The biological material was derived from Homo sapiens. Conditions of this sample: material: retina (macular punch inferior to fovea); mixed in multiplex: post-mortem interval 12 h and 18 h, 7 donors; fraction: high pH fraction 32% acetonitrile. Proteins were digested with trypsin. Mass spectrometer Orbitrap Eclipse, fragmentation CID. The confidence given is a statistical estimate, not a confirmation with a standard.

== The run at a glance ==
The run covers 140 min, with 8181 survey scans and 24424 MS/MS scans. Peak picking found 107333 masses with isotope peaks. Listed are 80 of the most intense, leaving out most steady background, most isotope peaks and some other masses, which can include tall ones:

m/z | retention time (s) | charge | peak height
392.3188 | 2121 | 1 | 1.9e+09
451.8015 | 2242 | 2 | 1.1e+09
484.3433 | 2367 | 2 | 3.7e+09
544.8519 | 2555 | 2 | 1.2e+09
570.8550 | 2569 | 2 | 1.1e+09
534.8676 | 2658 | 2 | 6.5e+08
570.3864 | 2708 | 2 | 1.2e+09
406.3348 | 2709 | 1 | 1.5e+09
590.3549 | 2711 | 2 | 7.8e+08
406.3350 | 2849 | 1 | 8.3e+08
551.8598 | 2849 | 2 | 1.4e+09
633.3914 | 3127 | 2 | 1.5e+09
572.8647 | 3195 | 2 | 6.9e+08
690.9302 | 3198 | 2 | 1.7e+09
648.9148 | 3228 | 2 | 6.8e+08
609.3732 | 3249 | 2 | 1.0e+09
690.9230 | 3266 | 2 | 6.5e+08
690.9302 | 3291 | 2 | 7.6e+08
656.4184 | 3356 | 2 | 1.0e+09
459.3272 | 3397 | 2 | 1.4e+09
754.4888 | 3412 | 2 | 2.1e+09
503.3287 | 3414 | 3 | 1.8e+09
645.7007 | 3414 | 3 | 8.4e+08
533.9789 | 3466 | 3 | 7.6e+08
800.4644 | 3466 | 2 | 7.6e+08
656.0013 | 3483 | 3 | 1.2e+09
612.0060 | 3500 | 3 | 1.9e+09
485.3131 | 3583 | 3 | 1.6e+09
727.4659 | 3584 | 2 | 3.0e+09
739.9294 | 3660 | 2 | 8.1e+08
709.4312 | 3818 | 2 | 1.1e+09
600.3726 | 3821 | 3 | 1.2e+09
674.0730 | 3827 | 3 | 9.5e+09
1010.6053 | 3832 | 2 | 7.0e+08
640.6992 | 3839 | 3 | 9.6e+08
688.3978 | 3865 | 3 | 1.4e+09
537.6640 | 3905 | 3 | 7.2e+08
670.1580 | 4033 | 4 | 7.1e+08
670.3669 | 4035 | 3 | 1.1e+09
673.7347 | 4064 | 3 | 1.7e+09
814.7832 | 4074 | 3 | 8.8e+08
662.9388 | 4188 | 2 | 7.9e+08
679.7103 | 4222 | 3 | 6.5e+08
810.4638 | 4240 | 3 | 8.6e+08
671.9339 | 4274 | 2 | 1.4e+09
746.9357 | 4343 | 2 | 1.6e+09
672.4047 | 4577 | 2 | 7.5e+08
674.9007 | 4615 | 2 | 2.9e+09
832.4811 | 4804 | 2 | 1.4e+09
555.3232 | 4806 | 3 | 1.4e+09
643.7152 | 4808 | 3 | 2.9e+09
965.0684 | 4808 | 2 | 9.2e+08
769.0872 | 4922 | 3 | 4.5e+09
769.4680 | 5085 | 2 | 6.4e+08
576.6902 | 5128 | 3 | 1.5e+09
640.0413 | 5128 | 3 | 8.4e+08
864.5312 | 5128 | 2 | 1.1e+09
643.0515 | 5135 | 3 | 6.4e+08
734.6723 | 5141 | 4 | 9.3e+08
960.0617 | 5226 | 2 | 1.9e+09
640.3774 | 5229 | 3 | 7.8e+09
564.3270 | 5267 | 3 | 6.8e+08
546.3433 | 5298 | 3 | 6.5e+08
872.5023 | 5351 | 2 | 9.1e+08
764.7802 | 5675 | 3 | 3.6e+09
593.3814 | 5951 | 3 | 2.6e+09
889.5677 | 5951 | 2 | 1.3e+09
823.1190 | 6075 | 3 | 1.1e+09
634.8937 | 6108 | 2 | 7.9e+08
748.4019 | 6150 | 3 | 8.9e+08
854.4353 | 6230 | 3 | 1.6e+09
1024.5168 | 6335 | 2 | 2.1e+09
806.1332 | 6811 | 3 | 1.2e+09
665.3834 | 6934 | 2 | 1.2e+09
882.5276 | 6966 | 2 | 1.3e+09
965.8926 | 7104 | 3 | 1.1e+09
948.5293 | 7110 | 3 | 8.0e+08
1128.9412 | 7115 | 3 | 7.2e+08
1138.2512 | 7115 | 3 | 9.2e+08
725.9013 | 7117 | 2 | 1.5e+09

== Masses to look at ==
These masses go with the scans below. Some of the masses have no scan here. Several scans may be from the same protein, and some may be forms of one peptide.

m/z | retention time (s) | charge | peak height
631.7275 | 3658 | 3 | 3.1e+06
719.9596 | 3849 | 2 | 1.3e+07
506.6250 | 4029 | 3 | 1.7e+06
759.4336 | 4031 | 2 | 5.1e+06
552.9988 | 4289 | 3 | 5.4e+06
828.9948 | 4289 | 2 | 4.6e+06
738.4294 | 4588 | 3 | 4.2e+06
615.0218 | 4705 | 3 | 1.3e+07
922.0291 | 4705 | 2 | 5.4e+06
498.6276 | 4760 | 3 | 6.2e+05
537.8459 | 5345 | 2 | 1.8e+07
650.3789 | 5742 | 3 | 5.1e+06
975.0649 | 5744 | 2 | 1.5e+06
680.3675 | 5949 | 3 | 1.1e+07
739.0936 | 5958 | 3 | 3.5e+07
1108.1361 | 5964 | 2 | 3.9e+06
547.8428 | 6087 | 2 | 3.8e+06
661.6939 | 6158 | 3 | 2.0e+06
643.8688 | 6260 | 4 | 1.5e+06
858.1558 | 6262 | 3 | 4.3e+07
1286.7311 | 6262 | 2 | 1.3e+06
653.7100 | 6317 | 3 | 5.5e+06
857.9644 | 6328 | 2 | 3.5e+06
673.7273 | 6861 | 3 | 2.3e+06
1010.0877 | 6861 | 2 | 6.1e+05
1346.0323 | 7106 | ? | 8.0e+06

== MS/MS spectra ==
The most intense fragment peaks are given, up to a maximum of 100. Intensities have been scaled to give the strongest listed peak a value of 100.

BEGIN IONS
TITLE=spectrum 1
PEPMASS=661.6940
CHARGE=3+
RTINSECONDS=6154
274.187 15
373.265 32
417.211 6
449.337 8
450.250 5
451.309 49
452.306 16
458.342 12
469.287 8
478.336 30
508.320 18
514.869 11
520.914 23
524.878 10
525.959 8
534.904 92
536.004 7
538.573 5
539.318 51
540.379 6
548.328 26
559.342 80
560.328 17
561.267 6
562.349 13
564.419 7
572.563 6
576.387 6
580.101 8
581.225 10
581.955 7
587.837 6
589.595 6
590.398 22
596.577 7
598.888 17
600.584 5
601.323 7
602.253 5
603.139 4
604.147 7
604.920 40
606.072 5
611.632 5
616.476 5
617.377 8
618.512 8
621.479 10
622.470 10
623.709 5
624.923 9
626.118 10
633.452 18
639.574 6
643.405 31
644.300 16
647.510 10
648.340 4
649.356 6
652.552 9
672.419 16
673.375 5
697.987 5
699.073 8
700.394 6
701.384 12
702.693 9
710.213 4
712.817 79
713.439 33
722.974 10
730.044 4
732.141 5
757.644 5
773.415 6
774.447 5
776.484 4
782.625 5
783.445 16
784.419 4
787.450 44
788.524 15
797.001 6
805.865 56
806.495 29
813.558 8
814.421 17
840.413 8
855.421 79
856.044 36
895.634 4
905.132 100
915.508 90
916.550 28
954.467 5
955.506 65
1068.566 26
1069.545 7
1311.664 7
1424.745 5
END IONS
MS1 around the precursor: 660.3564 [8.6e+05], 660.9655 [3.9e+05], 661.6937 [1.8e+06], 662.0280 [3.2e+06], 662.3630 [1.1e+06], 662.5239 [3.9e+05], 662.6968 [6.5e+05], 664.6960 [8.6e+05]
Leading candidate: [+304.2071]-FSPFGDIQDIWVVR
Probability correct: 99%
Competing matches: nothing close
Protein: RNA-binding protein 45 (RBM45, Q8IUH3)
Annotated peaks: 274.187 y2, 373.265 y3, 539.318 b2, 559.342 y4, 672.419 y5, 783.445 b4, 787.450 y6, 915.508 y7, 955.506 b6, 1068.566 b7, 1311.664 b9, 1424.745 b10

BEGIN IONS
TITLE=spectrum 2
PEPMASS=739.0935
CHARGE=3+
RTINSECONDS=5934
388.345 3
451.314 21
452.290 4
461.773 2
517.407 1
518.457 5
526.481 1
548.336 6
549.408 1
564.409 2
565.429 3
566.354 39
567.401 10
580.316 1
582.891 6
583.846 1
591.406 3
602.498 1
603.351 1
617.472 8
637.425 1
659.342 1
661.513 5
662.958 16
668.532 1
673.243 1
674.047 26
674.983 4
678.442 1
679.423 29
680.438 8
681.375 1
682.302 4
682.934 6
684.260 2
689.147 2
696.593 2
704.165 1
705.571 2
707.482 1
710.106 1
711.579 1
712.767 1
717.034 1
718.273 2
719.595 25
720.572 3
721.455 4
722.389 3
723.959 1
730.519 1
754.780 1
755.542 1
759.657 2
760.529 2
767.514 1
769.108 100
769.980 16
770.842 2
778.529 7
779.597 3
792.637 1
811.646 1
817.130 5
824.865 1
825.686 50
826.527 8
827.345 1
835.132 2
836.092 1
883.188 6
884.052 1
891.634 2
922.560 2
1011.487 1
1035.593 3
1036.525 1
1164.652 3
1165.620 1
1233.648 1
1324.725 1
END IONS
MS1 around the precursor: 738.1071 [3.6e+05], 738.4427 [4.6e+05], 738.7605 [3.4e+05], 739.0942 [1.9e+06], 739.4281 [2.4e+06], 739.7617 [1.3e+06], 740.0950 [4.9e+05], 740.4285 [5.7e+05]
Leading candidate: [+304.2071]-LVNQYLEC[+57.0215]LVLDK[+304.2071]
Probability correct: 99%
Competing matches: nothing close
Protein: Retinal-specific phospholipid-transporting ATPase ABCA4 (ABCA4, P78363)
Annotated peaks: 451.314 y1, 548.336 y2-H2O, 566.354 y2, 679.423 y3, 680.438 y3 iso1, 778.529 y4, 922.560 b5, 1035.593 b6, 1164.652 b7, 1324.725 b8

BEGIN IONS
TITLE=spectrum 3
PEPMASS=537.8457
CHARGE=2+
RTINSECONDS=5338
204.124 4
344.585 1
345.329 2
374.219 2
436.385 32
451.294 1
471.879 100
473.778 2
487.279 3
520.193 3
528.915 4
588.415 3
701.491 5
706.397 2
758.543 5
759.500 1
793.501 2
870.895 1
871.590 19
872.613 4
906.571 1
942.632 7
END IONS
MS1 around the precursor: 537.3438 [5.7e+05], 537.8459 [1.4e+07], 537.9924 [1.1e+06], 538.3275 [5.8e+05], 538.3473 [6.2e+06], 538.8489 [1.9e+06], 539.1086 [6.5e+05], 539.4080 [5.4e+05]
Leading candidate: [+304.2071]-LGLLGLAN
Probability correct: 99%
Competing matches: nothing close
Protein: Peroxisomal multifunctional enzyme type 2 (HSD17B4, P51659)
Annotated peaks: 487.279 y5, 588.415 b3, 701.491 b4, 871.590 b6, 942.632 b7

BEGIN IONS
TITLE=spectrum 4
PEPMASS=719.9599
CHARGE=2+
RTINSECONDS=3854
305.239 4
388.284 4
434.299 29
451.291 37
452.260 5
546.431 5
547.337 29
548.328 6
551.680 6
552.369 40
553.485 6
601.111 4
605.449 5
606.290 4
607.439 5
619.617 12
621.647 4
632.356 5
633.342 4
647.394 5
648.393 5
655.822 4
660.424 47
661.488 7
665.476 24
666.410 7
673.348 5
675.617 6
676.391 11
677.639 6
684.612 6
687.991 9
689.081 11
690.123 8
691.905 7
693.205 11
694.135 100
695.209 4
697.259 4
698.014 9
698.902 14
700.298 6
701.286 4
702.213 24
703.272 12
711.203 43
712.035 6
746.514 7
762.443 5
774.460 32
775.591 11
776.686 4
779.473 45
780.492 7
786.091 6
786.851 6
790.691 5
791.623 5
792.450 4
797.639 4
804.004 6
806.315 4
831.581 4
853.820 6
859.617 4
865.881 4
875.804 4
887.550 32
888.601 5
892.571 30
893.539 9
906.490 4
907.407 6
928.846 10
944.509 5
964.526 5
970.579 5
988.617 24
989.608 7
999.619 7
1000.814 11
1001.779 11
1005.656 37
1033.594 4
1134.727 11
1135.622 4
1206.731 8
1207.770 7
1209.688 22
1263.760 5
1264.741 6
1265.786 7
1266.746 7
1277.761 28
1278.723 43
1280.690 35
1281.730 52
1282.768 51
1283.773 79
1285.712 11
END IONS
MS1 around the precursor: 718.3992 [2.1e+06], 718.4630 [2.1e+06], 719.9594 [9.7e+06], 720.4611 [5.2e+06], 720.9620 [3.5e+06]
Leading candidate: [+304.2071]-ELLNLTK[+304.2071]
Probability correct: 99%
Competing matches: nothing close
Protein: WD repeat, SAM and U-box domain-containing protein 1 (WDSUB1, Q8N9V3)
Annotated peaks: 434.299 y1-NH3, 547.337 b2, 552.369 y2, 660.424 b3, 762.443 y4-NH3, 774.460 b4, 779.473 y4, 887.550 b5, 892.571 y5, 970.579 b6-H2O, 988.617 b6, 989.608 b6 iso1, 1005.656 y6

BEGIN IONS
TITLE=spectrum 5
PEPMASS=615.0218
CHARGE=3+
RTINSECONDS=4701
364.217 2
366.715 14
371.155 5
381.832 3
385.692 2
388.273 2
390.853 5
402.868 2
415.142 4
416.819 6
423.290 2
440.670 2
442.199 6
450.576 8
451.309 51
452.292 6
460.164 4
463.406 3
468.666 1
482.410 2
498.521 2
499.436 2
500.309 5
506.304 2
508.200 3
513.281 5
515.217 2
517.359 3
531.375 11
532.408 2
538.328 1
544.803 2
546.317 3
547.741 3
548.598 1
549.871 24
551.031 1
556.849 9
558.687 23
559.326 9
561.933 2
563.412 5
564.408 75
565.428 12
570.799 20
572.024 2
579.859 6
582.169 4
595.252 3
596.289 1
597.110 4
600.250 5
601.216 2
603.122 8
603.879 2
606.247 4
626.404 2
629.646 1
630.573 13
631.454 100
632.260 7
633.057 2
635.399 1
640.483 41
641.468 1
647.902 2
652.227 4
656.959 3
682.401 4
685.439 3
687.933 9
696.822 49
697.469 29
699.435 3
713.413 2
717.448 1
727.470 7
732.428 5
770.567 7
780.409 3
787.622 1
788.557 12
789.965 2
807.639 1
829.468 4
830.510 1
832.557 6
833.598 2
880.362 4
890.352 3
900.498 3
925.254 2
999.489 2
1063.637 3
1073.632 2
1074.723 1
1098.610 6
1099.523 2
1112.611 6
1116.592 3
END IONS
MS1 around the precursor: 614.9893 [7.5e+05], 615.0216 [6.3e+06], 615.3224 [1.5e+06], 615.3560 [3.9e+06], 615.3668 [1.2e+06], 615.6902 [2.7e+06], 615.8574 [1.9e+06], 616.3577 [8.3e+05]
Leading candidate: [+304.2071]-TLYFADTYLK[+304.2071]
Probability correct: 99%
Competing matches: nothing close
Protein: LLGL scribble cell polarity complex component 2 (LLGL2, Q6P1M3)
Annotated peaks: 451.309 y1, 564.408 y2, 682.401 b3, 727.470 y3, 829.468 b4, 900.498 b5, 1098.610 b7-H2O, 1116.592 b7

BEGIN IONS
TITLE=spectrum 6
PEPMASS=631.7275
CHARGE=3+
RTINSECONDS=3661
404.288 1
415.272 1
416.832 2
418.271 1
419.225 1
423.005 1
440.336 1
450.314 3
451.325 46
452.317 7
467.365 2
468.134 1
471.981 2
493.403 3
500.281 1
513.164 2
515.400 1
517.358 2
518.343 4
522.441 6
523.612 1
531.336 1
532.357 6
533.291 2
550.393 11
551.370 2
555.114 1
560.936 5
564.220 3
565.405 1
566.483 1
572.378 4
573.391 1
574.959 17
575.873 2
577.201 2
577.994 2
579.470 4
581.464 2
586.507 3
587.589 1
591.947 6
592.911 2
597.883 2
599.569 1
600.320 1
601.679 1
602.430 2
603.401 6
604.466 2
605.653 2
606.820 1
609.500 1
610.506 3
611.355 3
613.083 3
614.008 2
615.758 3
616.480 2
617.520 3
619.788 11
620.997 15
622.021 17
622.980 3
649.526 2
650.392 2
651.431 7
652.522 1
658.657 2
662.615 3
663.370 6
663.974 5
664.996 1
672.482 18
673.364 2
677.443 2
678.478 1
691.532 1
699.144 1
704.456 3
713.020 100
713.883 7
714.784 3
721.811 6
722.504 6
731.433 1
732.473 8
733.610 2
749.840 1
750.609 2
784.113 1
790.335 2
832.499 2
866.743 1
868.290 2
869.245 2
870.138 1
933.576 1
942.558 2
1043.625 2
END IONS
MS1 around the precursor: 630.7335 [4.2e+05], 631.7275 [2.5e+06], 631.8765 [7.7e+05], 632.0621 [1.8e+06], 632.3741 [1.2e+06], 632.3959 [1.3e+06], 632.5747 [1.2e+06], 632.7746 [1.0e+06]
Leading candidate: [+304.2071]-VLSQPLTQATVK[+304.2071]
Probability correct: 99%
Competing matches: nothing close
Protein: Dolichyl-diphosphooligosaccharide--protein glycosyltransferase subunit 2 (RPN2, P04844)
Annotated peaks: 404.288 b1, 451.325 y1, 517.358 b2, 550.393 y2, 572.378 y8-H2O(2+), 651.431 y3, 704.456 y4-H2O, 732.473 b4, 832.499 y5-H2O, 933.576 y6-H2O, 942.558 b6, 1043.625 b7

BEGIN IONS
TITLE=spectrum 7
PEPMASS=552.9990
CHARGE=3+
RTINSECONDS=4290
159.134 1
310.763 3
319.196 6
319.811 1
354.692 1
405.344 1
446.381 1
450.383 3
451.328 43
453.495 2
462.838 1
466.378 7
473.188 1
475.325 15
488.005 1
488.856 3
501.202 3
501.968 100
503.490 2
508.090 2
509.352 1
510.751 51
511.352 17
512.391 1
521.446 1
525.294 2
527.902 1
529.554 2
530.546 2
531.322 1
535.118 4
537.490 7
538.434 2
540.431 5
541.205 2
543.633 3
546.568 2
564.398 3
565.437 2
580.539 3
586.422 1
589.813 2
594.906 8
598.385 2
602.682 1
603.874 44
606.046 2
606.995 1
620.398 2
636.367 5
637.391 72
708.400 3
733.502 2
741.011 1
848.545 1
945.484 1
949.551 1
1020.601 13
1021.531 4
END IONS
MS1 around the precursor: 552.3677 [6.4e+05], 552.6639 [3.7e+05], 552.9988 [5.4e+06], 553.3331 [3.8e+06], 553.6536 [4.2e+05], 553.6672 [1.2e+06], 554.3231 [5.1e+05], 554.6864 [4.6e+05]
Leading candidate: [+304.2071]-TTLLDTAWK[+304.2071]
Probability correct: 99%
Competing matches: nothing close
Protein: Glycogen debranching enzyme (AGL, P35573)
Annotated peaks: 319.196 y2(2+), 451.328 y1, 620.398 b3, 637.391 y2, 733.502 b4, 949.551 b6, 1020.601 b7

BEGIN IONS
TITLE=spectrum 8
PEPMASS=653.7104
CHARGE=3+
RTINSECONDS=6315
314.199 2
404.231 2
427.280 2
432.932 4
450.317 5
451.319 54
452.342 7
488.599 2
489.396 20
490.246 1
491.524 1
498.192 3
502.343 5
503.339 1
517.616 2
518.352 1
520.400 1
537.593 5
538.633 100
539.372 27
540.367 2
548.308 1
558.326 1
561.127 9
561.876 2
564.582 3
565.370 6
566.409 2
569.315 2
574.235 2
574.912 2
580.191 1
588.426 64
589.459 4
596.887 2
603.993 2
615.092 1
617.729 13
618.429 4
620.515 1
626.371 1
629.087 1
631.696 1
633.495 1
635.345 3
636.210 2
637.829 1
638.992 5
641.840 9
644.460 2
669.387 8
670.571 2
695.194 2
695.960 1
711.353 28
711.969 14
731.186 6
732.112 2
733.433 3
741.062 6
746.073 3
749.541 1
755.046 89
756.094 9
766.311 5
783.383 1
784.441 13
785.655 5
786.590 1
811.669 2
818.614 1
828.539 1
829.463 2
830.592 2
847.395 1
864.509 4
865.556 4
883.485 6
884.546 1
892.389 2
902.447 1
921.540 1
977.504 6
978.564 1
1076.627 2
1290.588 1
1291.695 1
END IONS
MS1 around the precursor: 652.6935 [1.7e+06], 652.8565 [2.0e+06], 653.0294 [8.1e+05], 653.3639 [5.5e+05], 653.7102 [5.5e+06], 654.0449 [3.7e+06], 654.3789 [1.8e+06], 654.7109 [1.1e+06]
Leading candidate: [+304.2071]-DTLVMLVVDMSK[+304.2071]
Probability correct: 70%
Competing matches: nothing close
Protein: Cytoplasmic dynein 1 light intermediate chain 1 (DYNC1LI1, Q9Y6G9), if the peptide is right
Annotated peaks: 451.319 y1, 548.308 y7(2+), 669.387 y3, 733.433 b4, 883.485 y5, 1076.627 b7

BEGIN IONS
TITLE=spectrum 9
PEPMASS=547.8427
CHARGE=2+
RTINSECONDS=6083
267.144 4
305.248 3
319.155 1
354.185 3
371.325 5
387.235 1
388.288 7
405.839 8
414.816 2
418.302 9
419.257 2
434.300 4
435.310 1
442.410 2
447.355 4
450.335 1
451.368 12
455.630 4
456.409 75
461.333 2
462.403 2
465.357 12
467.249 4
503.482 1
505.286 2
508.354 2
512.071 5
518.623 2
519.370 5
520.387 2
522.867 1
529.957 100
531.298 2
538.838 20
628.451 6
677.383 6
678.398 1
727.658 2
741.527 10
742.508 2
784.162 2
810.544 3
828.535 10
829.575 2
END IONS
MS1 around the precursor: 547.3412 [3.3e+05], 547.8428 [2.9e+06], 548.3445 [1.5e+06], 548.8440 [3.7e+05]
Leading candidate: [+304.2071]-IPILSTF
Probability correct: 98%
Competing matches: nothing close
Protein: Neurochondrin (NCDN, Q9UBB6) (or a close relative)
Annotated peaks: 267.144 y2, 418.302 b1, 467.249 y4, 538.838 prec-H2O(2+), 628.451 b3, 677.383 y6, 678.398 y6 iso1, 741.527 b4, 810.544 b5-H2O, 828.535 b5

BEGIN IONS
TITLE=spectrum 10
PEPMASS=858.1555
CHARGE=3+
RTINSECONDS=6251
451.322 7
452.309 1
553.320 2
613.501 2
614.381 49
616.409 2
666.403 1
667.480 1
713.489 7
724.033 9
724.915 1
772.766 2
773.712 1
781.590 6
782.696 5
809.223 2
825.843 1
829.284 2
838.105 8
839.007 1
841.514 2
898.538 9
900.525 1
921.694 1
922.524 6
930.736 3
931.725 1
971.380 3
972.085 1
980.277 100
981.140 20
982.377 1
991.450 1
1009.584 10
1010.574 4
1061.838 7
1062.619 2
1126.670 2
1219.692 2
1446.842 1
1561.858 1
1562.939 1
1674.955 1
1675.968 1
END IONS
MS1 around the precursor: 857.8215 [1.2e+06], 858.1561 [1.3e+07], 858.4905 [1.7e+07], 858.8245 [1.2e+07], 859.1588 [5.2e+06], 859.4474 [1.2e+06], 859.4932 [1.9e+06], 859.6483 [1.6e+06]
Leading candidate: [+304.2071]-LEFDLSPLNLDIGQVYK[+304.2071]
Probability correct: 99%
Competing matches: nothing close
Protein: L-aminoadipate-semialdehyde dehydrogenase-phosphopantetheinyl transferase (AASDHPPT, Q9NRN7)
Annotated peaks: 451.322 y1, 614.381 y2, 666.403 a3, 724.915 y10-H2O(2+), 841.514 y4, 898.538 y5, 922.524 b5, 1009.584 b6, 1010.574 b6 iso1, 1126.670 y7, 1219.692 b8, 1446.842 b10, 1561.858 b11, 1674.955 b12, 1675.968 b12 iso1

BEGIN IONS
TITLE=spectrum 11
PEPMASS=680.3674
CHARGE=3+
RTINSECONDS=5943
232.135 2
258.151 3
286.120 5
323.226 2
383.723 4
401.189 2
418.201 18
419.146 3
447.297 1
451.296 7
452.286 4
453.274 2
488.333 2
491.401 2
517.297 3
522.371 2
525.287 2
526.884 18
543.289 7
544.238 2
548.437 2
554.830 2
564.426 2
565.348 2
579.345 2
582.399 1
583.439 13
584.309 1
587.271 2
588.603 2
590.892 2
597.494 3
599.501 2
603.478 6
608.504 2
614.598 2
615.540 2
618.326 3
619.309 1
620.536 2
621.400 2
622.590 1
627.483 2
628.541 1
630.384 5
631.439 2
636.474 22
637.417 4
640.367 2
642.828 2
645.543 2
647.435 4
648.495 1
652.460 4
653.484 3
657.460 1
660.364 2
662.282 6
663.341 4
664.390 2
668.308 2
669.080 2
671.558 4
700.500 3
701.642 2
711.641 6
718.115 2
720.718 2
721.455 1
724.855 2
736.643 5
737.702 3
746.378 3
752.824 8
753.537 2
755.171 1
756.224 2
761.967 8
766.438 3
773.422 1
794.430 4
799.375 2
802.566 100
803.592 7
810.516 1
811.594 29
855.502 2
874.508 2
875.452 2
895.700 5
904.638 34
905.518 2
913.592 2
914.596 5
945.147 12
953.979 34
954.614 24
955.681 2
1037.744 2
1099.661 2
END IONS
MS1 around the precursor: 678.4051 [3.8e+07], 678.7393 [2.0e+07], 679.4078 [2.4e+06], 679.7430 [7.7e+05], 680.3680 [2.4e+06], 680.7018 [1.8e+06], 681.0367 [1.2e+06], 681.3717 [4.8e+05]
Leading candidate: [+304.2071]-ANYLSQALQAGTVWVN
Probability correct: 80%
Competing matches: nothing close
Protein: Aldehyde dehydrogenase, mitochondrial (ALDH2, P05091), if the peptide is right
Annotated peaks: 232.135 y2, 401.189 y3-NH3, 418.201 y3, 517.297 y4, 618.326 y5, 746.378 y7, 766.438 b4

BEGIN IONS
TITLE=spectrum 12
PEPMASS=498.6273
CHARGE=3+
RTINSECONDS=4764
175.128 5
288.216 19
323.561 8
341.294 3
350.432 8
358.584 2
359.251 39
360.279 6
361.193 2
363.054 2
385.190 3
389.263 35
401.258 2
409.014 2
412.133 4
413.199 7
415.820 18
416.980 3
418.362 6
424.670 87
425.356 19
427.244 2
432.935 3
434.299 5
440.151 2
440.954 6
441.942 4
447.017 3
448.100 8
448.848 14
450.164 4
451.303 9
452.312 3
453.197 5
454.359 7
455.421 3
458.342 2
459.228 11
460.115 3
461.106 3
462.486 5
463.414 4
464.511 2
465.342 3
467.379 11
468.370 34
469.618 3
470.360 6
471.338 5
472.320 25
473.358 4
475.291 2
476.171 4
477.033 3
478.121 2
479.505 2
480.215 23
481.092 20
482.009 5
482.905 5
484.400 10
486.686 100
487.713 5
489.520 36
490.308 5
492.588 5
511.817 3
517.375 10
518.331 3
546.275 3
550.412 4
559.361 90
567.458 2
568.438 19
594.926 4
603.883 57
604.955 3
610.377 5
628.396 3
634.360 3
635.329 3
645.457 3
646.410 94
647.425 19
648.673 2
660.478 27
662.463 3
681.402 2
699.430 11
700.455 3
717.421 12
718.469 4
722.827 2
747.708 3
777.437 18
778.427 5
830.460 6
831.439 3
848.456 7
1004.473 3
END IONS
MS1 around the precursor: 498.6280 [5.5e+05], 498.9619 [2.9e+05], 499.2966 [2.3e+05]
Leading candidate: [+304.2071]-LVEMASSLAIR
Probability correct: 99%
Competing matches: nothing close
Protein: Transformation/transcription domain-associated protein (TRRAP, Q9Y4A5)
Annotated peaks: 359.251 y3, 472.320 y4, 517.375 b2, 559.361 y5, 628.396 b3-H2O, 646.410 b3, 699.430 y7-H2O, 717.421 y7, 777.437 b4, 778.427 b4 iso1, 830.460 b5-H2O, 831.439 y8-NH3, 848.456 b5

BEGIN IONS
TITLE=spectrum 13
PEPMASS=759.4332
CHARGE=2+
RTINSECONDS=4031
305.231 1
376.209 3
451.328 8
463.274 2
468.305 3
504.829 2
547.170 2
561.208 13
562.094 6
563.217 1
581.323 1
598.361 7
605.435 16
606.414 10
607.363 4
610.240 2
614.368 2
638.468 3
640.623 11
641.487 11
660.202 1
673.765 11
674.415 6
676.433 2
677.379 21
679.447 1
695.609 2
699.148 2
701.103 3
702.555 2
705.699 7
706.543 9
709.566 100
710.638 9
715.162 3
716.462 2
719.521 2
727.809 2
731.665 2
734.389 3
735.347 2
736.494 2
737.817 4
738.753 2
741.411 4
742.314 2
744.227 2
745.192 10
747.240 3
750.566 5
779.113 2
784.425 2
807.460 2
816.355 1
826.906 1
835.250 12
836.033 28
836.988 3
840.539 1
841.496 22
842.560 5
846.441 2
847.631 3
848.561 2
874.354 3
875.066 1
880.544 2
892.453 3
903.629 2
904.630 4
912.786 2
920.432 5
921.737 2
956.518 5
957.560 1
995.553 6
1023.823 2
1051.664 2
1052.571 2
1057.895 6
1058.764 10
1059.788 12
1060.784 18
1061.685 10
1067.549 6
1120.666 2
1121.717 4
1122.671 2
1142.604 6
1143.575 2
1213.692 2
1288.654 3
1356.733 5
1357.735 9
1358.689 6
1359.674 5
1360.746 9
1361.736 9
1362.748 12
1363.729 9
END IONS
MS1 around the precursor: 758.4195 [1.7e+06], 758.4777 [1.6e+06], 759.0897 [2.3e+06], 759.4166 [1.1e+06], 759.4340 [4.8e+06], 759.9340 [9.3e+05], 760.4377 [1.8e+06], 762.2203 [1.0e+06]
Leading candidate: [+304.2071]-ASVDGWFK[+304.2071]
Probability correct: 90%
Competing matches: nothing close
Protein: Protein kinase C beta type (PRKCB, P05771)
Annotated peaks: 451.328 y1, 463.274 b2, 677.379 b4, 734.389 b5, 841.496 y4, 956.518 y5, 1067.549 b7, 1142.604 y7

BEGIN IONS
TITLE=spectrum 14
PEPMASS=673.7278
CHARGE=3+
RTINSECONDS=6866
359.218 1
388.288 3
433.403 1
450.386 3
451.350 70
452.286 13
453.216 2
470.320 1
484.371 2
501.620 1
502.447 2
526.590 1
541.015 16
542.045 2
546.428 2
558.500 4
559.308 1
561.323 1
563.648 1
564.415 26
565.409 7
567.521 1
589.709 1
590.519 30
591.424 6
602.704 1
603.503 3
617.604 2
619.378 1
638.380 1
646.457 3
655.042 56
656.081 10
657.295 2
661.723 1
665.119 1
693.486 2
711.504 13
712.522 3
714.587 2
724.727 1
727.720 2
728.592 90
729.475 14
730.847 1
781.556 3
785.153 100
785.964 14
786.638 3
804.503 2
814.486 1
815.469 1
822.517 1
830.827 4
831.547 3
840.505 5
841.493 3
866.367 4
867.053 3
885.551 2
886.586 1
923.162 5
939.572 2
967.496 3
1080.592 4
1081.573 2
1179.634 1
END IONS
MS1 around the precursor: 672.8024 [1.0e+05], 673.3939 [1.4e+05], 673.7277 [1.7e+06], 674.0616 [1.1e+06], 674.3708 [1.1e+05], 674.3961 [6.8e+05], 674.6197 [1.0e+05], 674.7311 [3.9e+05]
Leading candidate: [+304.2071]-EGLAEYIVEFLK[+304.2071]
Probability correct: 90%
Competing matches: nothing close
Protein: DNA mismatch repair protein Mlh1 (MLH1, P40692)
Annotated peaks: 564.415 y2, 565.409 y2 iso1, 822.517 y4-H2O, 840.505 y4, 939.572 y5, 967.496 b6, 1080.592 b7, 1179.634 b8

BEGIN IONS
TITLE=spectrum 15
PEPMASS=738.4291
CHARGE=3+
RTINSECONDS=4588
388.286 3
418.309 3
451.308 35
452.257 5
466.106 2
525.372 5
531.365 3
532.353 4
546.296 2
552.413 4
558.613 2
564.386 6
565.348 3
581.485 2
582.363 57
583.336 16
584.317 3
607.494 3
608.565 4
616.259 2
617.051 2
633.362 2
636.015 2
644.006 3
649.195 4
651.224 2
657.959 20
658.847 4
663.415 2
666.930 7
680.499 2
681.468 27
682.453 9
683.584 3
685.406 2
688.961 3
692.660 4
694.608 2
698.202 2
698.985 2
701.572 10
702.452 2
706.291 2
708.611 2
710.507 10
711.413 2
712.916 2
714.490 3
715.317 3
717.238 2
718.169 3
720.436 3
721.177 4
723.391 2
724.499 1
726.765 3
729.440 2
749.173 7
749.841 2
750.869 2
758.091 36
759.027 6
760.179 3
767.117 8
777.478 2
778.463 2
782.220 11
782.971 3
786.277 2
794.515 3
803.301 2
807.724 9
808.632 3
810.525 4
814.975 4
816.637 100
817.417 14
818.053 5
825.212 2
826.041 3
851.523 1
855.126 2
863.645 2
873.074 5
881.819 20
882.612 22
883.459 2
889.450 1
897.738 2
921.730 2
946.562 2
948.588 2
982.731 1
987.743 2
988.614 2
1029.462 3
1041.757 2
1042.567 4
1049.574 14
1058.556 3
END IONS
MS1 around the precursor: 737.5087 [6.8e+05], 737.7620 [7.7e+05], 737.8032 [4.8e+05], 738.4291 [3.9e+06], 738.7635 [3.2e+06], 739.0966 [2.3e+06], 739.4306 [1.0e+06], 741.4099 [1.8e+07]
Leading candidate: [+304.2071]-LITSDNTPSVSLVMK[+304.2071]
Probability correct: 99%
Competing matches: nothing close
Protein: Inactive phospholipase C-like protein 1 (PLCL1, Q15111)
Annotated peaks: 418.309 b1, 451.308 y1, 531.365 b2, 565.348 y2-NH3, 582.363 y2, 633.362 y9(2+), 663.415 y3-H2O, 777.478 y4-NH3, 794.515 y4, 889.450 y14-H2O(2+), 1049.574 b7

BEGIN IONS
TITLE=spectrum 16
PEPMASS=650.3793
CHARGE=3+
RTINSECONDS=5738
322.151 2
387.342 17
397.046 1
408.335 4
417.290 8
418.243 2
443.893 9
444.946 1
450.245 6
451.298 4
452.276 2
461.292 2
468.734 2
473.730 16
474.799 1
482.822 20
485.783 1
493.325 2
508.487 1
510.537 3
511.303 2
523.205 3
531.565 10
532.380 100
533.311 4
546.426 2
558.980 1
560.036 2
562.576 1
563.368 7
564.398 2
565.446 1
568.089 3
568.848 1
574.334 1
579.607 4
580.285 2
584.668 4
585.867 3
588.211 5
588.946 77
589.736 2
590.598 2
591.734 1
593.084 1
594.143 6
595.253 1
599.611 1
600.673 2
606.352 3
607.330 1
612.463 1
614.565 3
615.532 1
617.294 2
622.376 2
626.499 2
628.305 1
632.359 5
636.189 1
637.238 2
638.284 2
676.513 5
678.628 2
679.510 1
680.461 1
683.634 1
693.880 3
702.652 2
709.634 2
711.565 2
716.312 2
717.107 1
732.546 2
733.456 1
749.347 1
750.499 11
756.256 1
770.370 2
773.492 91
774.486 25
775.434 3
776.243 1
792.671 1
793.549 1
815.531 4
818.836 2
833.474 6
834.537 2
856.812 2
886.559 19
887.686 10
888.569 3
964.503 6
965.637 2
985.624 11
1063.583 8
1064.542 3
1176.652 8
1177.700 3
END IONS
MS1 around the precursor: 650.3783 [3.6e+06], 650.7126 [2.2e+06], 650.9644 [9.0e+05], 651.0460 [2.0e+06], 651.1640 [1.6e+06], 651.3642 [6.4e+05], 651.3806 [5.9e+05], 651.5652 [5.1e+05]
Leading candidate: [+304.2071]-QLADTMVLPIIQFR
Probability correct: 90%
Competing matches: nothing close
Protein: DCC-interacting protein 13-beta (APPL2, Q8NEU8)
Annotated peaks: 450.245 y3, 493.325 y8(2+), 693.880 y12-NH3(2+), 773.492 y6, 774.486 y6 iso1, 833.474 b5, 886.559 y7, 964.503 b6, 985.624 y8, 1063.583 b7, 1176.652 b8

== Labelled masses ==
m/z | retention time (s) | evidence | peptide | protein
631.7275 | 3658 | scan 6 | [+304.2071]-VLSQPLTQATVK[+304.2071] | RPN2
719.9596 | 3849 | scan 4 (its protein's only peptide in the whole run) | [+304.2071]-ELLNLTK[+304.2071] | WDSUB1 (rests on one peptide)
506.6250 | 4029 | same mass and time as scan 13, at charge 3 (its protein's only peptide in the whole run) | [+304.2071]-ASVDGWFK[+304.2071] | PRKCB (rests on one peptide)
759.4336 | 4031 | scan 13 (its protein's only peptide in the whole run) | [+304.2071]-ASVDGWFK[+304.2071] | PRKCB (rests on one peptide)
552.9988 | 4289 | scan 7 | [+304.2071]-TTLLDTAWK[+304.2071] | AGL
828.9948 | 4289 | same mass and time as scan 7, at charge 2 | [+304.2071]-TTLLDTAWK[+304.2071] | AGL
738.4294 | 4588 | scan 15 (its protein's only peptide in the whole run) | [+304.2071]-LITSDNTPSVSLVMK[+304.2071] | PLCL1 (rests on one peptide)
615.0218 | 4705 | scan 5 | [+304.2071]-TLYFADTYLK[+304.2071] | LLGL2
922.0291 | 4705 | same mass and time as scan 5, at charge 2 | [+304.2071]-TLYFADTYLK[+304.2071] | LLGL2
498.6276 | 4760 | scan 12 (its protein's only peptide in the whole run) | [+304.2071]-LVEMASSLAIR | TRRAP (rests on one peptide)
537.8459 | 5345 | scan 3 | [+304.2071]-LGLLGLAN | HSD17B4
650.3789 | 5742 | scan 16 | [+304.2071]-QLADTMVLPIIQFR | APPL2
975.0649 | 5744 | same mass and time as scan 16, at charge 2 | [+304.2071]-QLADTMVLPIIQFR | APPL2
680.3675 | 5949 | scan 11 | [+304.2071]-ANYLSQALQAGTVWVN (uncertain) | ALDH2, if the peptide is right
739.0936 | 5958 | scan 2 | [+304.2071]-LVNQYLEC[+57.0215]LVLDK[+304.2071] | ABCA4
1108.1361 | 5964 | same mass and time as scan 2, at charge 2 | [+304.2071]-LVNQYLEC[+57.0215]LVLDK[+304.2071] | ABCA4
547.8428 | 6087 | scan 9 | [+304.2071]-IPILSTF | NCDN (or a close relative)
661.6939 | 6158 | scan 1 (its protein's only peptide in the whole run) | [+304.2071]-FSPFGDIQDIWVVR | RBM45 (rests on one peptide)
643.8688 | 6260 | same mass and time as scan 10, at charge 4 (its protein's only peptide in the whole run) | [+304.2071]-LEFDLSPLNLDIGQVYK[+304.2071] | AASDHPPT (rests on one peptide)
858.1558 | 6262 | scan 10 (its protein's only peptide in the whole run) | [+304.2071]-LEFDLSPLNLDIGQVYK[+304.2071] | AASDHPPT (rests on one peptide)
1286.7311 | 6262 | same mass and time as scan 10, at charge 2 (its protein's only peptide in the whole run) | [+304.2071]-LEFDLSPLNLDIGQVYK[+304.2071] | AASDHPPT (rests on one peptide)
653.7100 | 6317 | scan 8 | [+304.2071]-DTLVMLVVDMSK[+304.2071] (uncertain) | DYNC1LI1, if the peptide is right
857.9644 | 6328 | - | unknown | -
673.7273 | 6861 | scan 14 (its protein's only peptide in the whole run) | [+304.2071]-EGLAEYIVEFLK[+304.2071] | MLH1 (rests on one peptide)
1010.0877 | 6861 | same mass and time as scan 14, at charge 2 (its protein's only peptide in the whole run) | [+304.2071]-EGLAEYIVEFLK[+304.2071] | MLH1 (rests on one peptide)
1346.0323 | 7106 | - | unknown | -